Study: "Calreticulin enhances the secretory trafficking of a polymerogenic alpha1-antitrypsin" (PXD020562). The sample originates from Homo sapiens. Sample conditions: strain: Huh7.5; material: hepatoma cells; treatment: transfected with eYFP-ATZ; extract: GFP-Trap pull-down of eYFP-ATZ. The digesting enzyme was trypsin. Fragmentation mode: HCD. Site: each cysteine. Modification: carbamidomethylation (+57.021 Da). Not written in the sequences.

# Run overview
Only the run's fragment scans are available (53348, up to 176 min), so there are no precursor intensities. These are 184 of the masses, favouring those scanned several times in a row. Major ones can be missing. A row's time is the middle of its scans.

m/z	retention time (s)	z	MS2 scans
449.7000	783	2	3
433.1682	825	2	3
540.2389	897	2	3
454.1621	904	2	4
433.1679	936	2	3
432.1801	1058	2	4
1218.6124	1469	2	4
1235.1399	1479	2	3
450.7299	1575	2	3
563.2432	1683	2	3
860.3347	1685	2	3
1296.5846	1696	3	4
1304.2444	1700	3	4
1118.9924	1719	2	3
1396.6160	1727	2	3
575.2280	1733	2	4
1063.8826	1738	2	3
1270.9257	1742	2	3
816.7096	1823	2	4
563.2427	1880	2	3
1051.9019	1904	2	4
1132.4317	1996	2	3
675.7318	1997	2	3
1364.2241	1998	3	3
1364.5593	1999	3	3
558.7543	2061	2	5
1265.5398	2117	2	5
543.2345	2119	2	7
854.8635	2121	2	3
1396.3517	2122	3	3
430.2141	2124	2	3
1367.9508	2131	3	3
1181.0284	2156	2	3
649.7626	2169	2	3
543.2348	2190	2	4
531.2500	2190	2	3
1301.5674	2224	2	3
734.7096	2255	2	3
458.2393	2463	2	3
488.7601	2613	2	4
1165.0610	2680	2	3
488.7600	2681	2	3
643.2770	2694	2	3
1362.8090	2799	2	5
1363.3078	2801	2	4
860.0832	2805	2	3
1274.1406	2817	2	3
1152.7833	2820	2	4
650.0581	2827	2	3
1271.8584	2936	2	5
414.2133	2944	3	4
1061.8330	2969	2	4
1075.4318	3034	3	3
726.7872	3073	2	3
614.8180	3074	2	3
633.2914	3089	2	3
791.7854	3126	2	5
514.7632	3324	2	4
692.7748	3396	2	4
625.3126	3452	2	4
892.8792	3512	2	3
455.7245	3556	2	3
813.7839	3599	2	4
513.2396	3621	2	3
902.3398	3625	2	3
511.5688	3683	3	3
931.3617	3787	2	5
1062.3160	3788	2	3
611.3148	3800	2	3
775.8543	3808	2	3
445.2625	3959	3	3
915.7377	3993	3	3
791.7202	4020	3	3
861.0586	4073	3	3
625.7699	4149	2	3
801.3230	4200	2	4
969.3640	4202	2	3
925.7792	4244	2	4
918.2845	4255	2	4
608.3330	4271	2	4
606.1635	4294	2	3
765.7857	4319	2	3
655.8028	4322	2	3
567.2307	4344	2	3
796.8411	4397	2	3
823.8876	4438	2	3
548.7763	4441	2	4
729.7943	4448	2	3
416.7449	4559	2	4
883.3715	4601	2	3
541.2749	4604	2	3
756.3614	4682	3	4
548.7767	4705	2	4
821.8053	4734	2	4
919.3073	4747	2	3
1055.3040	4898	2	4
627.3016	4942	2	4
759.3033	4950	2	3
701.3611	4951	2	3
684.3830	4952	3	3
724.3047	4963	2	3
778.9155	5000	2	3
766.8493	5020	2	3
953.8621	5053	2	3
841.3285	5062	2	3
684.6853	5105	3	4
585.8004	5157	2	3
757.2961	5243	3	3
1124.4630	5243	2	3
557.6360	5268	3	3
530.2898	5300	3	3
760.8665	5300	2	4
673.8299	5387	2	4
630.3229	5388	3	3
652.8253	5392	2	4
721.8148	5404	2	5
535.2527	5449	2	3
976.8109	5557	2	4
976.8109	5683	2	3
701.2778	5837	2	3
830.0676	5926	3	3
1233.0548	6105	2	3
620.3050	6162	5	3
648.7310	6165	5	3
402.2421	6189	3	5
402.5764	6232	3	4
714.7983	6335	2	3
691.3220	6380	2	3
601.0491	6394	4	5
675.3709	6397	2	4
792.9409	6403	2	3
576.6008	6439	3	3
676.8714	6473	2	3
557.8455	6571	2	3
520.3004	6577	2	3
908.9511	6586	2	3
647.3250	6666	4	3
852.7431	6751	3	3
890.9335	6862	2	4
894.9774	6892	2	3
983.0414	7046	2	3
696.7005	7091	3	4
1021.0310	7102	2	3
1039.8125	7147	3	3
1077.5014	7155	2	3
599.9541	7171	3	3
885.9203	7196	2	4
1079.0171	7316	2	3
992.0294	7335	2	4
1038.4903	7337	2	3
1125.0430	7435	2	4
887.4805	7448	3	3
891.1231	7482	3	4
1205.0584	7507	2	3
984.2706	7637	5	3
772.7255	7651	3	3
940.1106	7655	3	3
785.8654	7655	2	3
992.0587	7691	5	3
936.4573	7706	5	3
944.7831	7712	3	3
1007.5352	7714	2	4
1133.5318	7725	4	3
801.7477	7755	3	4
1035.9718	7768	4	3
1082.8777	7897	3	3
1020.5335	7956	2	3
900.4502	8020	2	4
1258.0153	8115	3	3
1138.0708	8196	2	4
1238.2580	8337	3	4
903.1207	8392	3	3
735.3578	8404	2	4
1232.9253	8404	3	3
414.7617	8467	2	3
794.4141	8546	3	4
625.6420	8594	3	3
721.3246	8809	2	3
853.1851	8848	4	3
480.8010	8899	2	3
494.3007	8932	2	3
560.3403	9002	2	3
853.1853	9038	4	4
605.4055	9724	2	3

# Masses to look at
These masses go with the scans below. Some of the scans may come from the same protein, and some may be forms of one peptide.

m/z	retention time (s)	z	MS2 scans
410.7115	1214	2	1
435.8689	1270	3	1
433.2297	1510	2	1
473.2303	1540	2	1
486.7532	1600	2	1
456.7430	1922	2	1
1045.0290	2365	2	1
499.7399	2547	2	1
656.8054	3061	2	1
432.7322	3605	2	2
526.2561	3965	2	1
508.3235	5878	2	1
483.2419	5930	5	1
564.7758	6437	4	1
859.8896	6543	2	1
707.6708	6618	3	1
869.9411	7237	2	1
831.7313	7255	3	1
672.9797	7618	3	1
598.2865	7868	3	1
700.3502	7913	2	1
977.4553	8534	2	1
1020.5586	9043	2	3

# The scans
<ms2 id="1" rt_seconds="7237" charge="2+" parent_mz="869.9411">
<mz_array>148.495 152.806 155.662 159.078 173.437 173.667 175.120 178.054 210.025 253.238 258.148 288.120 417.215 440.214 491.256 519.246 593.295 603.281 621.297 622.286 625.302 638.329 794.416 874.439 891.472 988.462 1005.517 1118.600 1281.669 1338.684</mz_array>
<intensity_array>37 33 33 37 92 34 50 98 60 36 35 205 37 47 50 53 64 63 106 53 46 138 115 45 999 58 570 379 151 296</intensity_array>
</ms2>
Likeliest peptide: TGELGYLNPGVFTQSR (99%)
Fragment assignments:
ion	m/z
y8	891.472
y9	1005.517
y10	1118.600
y12	1338.684
b3	288.120
y11	1281.669
y5	638.329
y7	794.416
b6	621.297
a6	593.295
b6-H2O	603.281
y1	175.120
y4	491.256
b5-H2O	440.214
y8-NH3	874.439
b2	159.078

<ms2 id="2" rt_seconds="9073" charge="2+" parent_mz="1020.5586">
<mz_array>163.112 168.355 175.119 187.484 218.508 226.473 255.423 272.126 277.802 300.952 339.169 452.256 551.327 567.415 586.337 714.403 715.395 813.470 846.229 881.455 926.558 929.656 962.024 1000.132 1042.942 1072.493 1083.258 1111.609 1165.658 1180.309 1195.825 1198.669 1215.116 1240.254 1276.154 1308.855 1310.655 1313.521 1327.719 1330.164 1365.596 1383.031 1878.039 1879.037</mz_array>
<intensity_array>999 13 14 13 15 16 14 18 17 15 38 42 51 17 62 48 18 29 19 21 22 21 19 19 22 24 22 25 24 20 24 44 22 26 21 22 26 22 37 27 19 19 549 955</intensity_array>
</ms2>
Likeliest peptide: none found

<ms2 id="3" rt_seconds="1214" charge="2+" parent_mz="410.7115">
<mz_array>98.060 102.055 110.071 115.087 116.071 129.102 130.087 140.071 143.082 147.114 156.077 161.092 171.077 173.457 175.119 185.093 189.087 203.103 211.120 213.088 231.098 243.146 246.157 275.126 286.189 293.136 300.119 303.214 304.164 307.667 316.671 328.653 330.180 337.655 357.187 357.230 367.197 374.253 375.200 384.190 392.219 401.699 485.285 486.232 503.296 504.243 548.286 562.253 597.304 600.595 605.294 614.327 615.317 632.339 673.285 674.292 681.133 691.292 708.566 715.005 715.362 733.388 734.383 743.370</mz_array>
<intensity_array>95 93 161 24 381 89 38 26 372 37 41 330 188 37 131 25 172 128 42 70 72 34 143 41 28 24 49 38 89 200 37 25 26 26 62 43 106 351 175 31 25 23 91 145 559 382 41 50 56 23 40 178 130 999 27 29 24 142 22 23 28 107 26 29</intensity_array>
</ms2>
Likeliest peptide: STEEARK (99%)
Fragment assignments:
ion	m/z
y5	632.339
y4	503.296
y3	374.253
a2	161.092
y5-H2O²⁺	307.667
b2-H2O	171.077
y5-H2O	614.327
b2	189.087
internal-EEAR	486.232
y5-NH3	615.317
internal-TE-CO	203.103
y6	733.388
y6²⁺	367.197
imm E	102.055
y4-H2O	485.285
y1-H2O	129.102
internal-TE	231.098
internal-TE-H2O	213.088
internal-EAR	357.187
b3-H2O	300.119
y3-NH3	357.230
y1-NH3	130.087
y2	303.214
y1	147.114
y5²⁺	316.671
y4-H2O²⁺	243.146
y2-NH3	286.189
b6²⁺	337.655
b6-H2O²⁺	328.653

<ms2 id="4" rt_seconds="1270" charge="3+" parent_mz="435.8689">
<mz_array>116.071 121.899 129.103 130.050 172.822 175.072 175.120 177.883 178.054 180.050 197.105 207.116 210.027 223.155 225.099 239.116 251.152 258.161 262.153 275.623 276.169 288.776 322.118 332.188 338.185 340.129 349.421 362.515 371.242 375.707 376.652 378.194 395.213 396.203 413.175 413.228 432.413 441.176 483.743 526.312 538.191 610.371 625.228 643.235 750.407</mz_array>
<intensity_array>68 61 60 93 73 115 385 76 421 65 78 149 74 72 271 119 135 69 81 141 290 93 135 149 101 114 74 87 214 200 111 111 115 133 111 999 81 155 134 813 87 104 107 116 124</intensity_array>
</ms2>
Likeliest peptide: DSHTDSHLHTR (99%)
Fragment assignments:
ion	m/z
y3	413.228
y4	526.312
y1	175.120
y2	276.169
internal-SH	225.099
y6²⁺	375.707
b4	441.176
y3²⁺	207.116
y5²⁺	332.188
internal-HL	251.152
b6²⁺	322.118
y8²⁺	483.743
y3-NH3	396.203
y6	750.407
internal-HT	239.116
b6	643.235
a2	175.072
y3-H2O	395.213
b3	340.129
b6-H2O	625.228
internal-SHL	338.185
b5-H2O	538.191
internal-SH-CO	197.105
internal-HL-CO	223.155
y2-H2O	258.161

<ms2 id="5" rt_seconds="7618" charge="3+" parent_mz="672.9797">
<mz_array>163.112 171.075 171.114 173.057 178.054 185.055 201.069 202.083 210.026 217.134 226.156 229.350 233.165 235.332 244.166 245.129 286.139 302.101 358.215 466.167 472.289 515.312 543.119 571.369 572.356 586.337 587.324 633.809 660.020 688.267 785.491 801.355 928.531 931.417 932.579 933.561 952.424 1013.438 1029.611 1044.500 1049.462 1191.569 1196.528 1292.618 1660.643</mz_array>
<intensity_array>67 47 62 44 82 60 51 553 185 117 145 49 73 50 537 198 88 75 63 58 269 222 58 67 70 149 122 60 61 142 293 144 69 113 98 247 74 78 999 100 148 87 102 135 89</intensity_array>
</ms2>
Likeliest peptide: IGDEYFTFITDCK[+68.0262]DPK (65%)
Fragment assignments:
ion	m/z
y2	244.166
y2-H2O	226.156
y10	1292.618
y7	931.417
y8	1044.500
b3	286.139
y9	1191.569
y15²⁺	952.424
b2	171.114

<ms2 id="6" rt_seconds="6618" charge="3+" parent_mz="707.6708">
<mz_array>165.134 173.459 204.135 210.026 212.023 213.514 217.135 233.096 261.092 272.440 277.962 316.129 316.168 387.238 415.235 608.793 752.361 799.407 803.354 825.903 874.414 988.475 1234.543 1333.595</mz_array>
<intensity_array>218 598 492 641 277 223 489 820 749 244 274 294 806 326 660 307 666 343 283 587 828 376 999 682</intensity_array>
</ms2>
Likeliest peptide: EMIPFAVVGSDHEYQVN[+0.9840]GK (85%)
Fragment assignments:
ion	m/z
y11	1234.543
y16²⁺	874.414
a2	233.096
internal-PFA	316.168
b2	261.092
y12	1333.595
y14²⁺	752.361
internal-PFAV	415.235
y15²⁺	825.903
y2	204.135

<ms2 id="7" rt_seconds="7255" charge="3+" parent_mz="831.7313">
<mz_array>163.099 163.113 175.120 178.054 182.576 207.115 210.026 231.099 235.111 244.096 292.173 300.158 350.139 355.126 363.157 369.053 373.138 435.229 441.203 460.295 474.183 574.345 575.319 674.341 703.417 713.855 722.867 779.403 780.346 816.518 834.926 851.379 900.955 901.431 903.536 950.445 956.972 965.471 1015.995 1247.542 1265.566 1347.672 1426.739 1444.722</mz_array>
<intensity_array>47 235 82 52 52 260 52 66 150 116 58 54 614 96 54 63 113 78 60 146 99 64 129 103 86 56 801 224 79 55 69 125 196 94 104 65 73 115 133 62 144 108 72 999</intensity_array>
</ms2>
Likeliest peptide: unassigned

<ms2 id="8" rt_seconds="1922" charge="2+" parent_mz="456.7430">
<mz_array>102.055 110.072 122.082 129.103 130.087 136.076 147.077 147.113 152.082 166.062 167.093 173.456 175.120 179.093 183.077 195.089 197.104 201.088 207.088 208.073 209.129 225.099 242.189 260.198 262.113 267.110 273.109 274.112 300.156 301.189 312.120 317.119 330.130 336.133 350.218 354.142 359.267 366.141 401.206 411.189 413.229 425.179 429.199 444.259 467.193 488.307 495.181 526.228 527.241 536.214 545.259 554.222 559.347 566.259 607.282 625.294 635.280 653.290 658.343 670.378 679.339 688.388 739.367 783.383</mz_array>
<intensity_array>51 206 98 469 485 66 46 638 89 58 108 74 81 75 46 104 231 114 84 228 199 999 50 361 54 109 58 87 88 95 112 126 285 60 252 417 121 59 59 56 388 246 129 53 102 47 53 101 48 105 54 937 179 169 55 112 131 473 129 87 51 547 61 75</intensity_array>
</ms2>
Likeliest peptide: SHEAEVLK (99%)
Fragment assignments:
ion	m/z
b2	225.099
b5	554.222
y1	147.113
y6	688.388
y1-NH3	130.087
b6	653.290
y1-H2O	129.103
b3	354.142
y7²⁺	413.229
y2	260.198
internal-EAE	330.130
b4	425.179
a2	197.104
imm H	110.072
y5	559.347
b6-H2O	635.280
internal-EAEV	429.199
y3	359.267
internal-EA	201.088
a6	625.294
internal-EAE-H2O	312.120
internal-HE	267.110
b5-H2O	536.214
internal-HEAE	467.193
a5	526.228
internal-AEV	300.156
y6-H2O	670.378
b2-H2O	207.088
b3-H2O	336.133
imm E	102.055
y2-H2O	242.189
y4	488.307
internal-EA-H2O	183.077

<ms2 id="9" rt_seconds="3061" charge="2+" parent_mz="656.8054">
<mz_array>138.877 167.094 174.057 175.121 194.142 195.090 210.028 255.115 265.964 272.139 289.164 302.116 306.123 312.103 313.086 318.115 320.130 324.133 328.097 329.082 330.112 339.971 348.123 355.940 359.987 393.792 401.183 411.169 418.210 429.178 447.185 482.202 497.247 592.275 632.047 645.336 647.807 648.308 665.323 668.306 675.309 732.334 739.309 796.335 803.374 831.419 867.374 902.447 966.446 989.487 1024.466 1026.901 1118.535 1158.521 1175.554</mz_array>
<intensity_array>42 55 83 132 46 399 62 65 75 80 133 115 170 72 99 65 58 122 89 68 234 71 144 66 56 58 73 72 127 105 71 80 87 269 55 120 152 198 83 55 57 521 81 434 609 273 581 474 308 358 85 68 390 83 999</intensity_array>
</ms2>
Likeliest peptide: HGESAWNLENR (99%)
Fragment assignments:
ion	m/z
y10	1175.554
y7	902.447
b2	195.090
y9	1118.535
y8	989.487
y6	831.419
p-H2O²⁺ iso1	648.308
b3-H2O	306.123
p-H2O²⁺	647.807
y2	289.164
y1	175.121
y3	418.210
b3	324.133
y5	645.336
b9	1024.466
y10-NH3	1158.521
y2-NH3	272.139
b5	482.202
y3-NH3	401.183
b4	411.169
a2	167.094

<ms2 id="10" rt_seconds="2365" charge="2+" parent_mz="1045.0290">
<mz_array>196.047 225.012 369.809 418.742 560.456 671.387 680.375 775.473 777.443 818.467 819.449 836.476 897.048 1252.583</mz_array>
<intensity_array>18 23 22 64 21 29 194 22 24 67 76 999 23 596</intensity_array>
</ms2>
Likeliest peptide: unknown

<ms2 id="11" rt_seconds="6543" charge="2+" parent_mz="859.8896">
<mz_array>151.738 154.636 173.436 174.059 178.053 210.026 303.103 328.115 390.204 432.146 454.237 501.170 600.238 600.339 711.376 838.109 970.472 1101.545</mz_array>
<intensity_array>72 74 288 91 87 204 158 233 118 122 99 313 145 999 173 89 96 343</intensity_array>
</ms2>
Likeliest peptide: [+42.0106]-MEESVNQMQPLNEK (90%)
Fragment assignments:
ion	m/z
y5	600.339
y9	1101.545
b4-H2O	501.170
y6-NH3	711.376
b2	303.103
b5-H2O	600.238
b3	432.146
y3	390.204
y8-NH3	970.472
b1	174.059

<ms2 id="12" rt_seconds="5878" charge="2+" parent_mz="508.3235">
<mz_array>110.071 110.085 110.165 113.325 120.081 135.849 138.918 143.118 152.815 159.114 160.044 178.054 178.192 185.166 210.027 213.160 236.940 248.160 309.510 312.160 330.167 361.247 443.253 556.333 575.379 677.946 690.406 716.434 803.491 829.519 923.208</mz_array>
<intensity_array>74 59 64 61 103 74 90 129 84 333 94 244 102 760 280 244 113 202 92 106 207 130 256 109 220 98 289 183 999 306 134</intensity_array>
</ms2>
Likeliest peptide: VIIDTLITK (99%)
Fragment assignments:
ion	m/z
y7	803.491
a2	185.166
y6	690.406
internal-IIDT	443.253
b2	213.160
y5	575.379
internal-IDT	330.167
y2	248.160
y3	361.247

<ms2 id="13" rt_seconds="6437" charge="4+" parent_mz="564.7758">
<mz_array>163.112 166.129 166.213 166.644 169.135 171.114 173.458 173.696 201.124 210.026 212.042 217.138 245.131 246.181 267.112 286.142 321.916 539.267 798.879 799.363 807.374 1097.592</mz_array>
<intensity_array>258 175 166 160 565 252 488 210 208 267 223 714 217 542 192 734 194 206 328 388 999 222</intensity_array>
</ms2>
Likeliest peptide: IMGLDLPDGGHLTHGYMSDVK (60%)
Fragment assignments:
ion	m/z
y15²⁺	807.374
internal-GLD	286.142
a2	217.138
y2	246.181
y7	799.363
b2	245.131

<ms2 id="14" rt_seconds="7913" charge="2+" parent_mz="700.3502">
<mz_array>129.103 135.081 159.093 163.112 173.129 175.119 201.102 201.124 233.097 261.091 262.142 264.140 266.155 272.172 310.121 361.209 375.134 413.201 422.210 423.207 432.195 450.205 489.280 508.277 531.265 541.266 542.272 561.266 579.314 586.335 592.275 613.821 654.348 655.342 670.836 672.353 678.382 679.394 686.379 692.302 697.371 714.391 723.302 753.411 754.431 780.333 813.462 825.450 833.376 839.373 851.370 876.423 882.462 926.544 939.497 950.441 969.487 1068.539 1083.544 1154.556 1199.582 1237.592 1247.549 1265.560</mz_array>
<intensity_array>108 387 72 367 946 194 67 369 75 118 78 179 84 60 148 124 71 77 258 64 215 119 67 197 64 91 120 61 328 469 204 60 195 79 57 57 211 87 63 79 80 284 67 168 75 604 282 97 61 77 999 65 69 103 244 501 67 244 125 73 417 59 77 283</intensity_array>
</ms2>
Likeliest peptide: TVMENFVAFVDK (99%)
Fragment assignments:
ion	m/z
a2	173.129
y10	1199.582
b2	201.124
y5	579.314
y8	939.497
y9	1068.539
y6	678.382
y4	508.277
y3	361.209
y1-H2O	129.103
y7	825.450
y2	262.142
internal-MEN	375.134

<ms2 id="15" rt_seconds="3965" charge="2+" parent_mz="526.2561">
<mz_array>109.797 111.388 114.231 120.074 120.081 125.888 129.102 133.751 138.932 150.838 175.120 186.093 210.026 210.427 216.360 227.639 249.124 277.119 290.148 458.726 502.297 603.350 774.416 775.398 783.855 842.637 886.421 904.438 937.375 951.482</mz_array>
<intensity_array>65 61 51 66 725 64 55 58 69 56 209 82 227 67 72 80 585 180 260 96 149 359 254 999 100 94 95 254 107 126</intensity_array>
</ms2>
Likeliest peptide: FEISIDGDR (95%)
Fragment assignments:
ion	m/z
y7	775.398
imm F	120.081
a2	249.124
y2	290.148
y8	904.438
y1	175.120
b2	277.119
y8-H2O	886.421

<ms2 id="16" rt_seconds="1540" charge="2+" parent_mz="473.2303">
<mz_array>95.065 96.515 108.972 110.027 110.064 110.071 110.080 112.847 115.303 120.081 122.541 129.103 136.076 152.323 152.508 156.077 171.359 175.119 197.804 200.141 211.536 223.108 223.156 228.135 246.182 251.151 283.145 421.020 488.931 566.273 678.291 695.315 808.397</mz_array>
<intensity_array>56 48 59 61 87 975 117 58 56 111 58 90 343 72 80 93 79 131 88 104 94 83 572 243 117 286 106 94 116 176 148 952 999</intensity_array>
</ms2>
Likeliest peptide: HLENNYR (95%)
Fragment assignments:
ion	m/z
y6	808.397
imm H	110.071
y5	695.315
a2	223.156
imm Y	136.076
b2	251.151
y4	566.273
y5-NH3	678.291
y1	175.119

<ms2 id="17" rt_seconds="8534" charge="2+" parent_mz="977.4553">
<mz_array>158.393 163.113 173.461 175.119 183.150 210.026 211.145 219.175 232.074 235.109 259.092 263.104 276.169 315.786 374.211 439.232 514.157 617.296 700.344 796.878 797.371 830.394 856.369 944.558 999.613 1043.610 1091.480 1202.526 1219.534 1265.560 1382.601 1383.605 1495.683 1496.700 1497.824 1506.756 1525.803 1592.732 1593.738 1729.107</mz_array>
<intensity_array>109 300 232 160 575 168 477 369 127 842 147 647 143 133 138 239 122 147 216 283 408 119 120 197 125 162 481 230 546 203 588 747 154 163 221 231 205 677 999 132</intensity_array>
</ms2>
Likeliest peptide: DFVPLYQDFENFYTR (99%)
Fragment assignments:
ion	m/z
y12 iso1	1593.738
a2	235.109
y10 iso1	1383.605
y12	1592.732
b2	263.104
y10	1382.601
internal-PL-CO	183.150
y9	1219.534
y8	1091.480
internal-PL	211.145
y12²⁺	796.878
y3	439.232
y9-NH3	1202.526
y5	700.344
y1	175.119
y11	1495.683
internal-PLYQD	617.296
y2	276.169
internal-PLY	374.211

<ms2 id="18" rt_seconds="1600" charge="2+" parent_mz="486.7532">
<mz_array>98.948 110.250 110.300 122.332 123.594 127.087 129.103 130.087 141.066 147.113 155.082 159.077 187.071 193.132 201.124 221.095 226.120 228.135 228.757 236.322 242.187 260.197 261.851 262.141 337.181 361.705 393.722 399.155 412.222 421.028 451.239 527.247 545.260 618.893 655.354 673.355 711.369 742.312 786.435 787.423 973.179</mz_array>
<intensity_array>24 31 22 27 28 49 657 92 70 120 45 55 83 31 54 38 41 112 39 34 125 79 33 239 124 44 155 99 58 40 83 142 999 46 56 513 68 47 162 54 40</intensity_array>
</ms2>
Likeliest peptide: ADIKGPEDK (99%)
Fragment assignments:
ion	m/z
y5	545.260
y1-H2O	129.103
y6	673.355
y2	262.141
y7	786.435
y7²⁺	393.722
y5-H2O	527.247
internal-IK	242.187
y6²⁺	337.181
y1	147.113
internal-GPED	399.155
y1-NH3	130.087
b2	187.071
y8²⁺	451.239
b7	711.369
internal-KGPE	412.222
a2	159.077
internal-GP-CO	127.087
internal-GP	155.082

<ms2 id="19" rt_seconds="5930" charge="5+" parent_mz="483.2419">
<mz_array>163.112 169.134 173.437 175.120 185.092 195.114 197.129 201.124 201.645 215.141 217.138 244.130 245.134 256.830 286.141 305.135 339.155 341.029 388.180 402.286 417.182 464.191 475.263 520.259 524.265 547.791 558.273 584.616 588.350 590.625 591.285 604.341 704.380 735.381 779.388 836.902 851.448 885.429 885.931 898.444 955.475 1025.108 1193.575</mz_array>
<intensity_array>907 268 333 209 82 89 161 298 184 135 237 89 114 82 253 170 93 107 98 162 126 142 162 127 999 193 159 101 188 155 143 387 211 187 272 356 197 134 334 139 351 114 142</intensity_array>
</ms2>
Likeliest peptide: IMGLDLPDGGHLTHGYMSDVKR (99%)
Fragment assignments:
ion	m/z
y5	604.341
y15²⁺	836.902
y8	955.475
y14²⁺	779.388
internal-GLD	286.141
a2	217.138
y1	175.120
y6	735.381
y3²⁺	201.645
y3	402.286
y15³⁺	558.273
y16³⁺	590.625
internal-PDGGH	464.191
y10	1193.575
y7	898.444
y16²⁺	885.429
internal-MGLD	417.182
b2	245.134

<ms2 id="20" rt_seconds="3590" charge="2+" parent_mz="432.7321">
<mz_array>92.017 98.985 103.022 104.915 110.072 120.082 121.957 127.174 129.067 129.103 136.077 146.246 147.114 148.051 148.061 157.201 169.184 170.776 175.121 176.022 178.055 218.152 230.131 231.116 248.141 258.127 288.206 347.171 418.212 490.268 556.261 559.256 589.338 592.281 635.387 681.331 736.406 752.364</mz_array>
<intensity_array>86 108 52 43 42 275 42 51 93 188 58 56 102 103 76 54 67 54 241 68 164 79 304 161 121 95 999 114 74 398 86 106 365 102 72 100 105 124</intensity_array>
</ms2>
Likeliest peptide: QFVSDLR (98%)
Fragment assignments:
ion	m/z
y2	288.206
y4	490.268
y5	589.338
imm F	120.082
y1	175.121
a2	248.141
b5-H2O	559.256
y6	736.406
b2-H2O	258.127

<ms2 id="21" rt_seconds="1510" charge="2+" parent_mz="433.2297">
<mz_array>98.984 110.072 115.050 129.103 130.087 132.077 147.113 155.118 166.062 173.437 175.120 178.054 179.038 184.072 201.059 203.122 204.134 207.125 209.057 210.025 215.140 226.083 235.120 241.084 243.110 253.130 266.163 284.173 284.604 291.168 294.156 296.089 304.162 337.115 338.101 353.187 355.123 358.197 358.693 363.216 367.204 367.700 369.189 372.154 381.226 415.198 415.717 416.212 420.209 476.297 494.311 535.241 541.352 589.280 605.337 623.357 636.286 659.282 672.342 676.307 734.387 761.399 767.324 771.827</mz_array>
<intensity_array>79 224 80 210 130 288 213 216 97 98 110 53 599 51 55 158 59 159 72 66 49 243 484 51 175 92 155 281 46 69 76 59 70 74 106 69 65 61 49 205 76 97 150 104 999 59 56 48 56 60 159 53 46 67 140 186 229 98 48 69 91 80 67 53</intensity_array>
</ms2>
Likeliest peptide: NQEIPHK (99%)
Fragment assignments:
ion	m/z
y3	381.226
y2	284.173
b2-NH3	226.083
imm H	110.072
y1	147.113
y1-H2O	129.103
y3-H2O	363.216
y5	623.357
b2	243.110
y4	494.311
y2-H2O	266.163
y1-NH3	130.087
b3	372.154
y6-NH3²⁺	367.700
y6-NH3	734.387
y6-H2O²⁺	367.204
b3-NH3	355.123
y4-H2O	476.297

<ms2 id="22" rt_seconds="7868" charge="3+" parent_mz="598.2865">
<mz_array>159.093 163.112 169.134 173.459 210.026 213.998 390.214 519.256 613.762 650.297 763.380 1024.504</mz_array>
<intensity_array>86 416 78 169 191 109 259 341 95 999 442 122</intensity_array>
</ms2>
Likeliest peptide: NWNSPVANFIMESQR (90%)
Fragment assignments:
ion	m/z
y5	650.297
y6	763.380
y4	519.256
y3	390.214
y8	1024.504
imm W	159.093

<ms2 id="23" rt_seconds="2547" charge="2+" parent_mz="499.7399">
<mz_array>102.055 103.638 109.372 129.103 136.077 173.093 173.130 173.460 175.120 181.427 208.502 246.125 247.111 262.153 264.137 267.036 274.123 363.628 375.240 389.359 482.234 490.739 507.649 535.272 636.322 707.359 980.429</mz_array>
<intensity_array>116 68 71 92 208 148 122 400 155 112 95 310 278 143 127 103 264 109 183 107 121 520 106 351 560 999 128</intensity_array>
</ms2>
Likeliest peptide: QYATCLSR (99%)
Fragment assignments:
ion	m/z
y6	707.359
y5	636.322
p-H2O²⁺	490.739
y4	535.272
b2-H2O	274.123
imm Y	136.077
y3	375.240
y1	175.120
internal-AT	173.093
y2	262.153
a2	264.137

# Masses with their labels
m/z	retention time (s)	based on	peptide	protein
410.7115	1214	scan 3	STEEARK	GPI
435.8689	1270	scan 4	DSHTDSHLHTR	AMT
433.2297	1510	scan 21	NQEIPHK	PPP6C
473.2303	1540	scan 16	HLENNYR	LPGAT1
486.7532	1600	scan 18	ADIKGPEDK	ATP5F1C
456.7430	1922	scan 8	SHEAEVLK	STMN1
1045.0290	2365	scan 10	unknown	-
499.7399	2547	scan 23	QYATCLSR	GGCX
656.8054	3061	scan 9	HGESAWNLENR	PGAM1
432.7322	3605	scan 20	QFVSDLR	ASGR1
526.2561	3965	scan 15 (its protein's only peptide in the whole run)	FEISIDGDR	TTN (rests on one peptide)
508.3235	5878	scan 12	VIIDTLITK	TRIM24
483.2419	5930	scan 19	IMGLDLPDGGHLTHGYMSDVKR	SHMT2
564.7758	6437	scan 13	IMGLDLPDGGHLTHGYMSDVK (uncertain)	SHMT2, if the peptide is right
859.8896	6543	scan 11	[+42.0106]-MEESVNQMQPLNEK	RO60
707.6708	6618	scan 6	EMIPFAVVGSDHEYQVN[+0.9840]GK	SEPTIN9
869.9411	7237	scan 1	TGELGYLNPGVFTQSR	GGCX
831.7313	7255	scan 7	unknown	-
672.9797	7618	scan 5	IGDEYFTFITDCK[+68.0262]DPK (uncertain)	CCT3, if the peptide is right
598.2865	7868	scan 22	NWNSPVANFIMESQR	DARS2
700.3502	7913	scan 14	TVMENFVAFVDK	ALB of Bos taurus, a contaminant
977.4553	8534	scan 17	DFVPLYQDFENFYTR	SPTLC3
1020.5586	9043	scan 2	unknown	-

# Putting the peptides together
- Scans 1 and 23: 2 peptides of Vitamin K-dependent gamma-carboxylase (GGCX, P38435). These scans cover residues 420-435 and 446-453 of its 758 residues.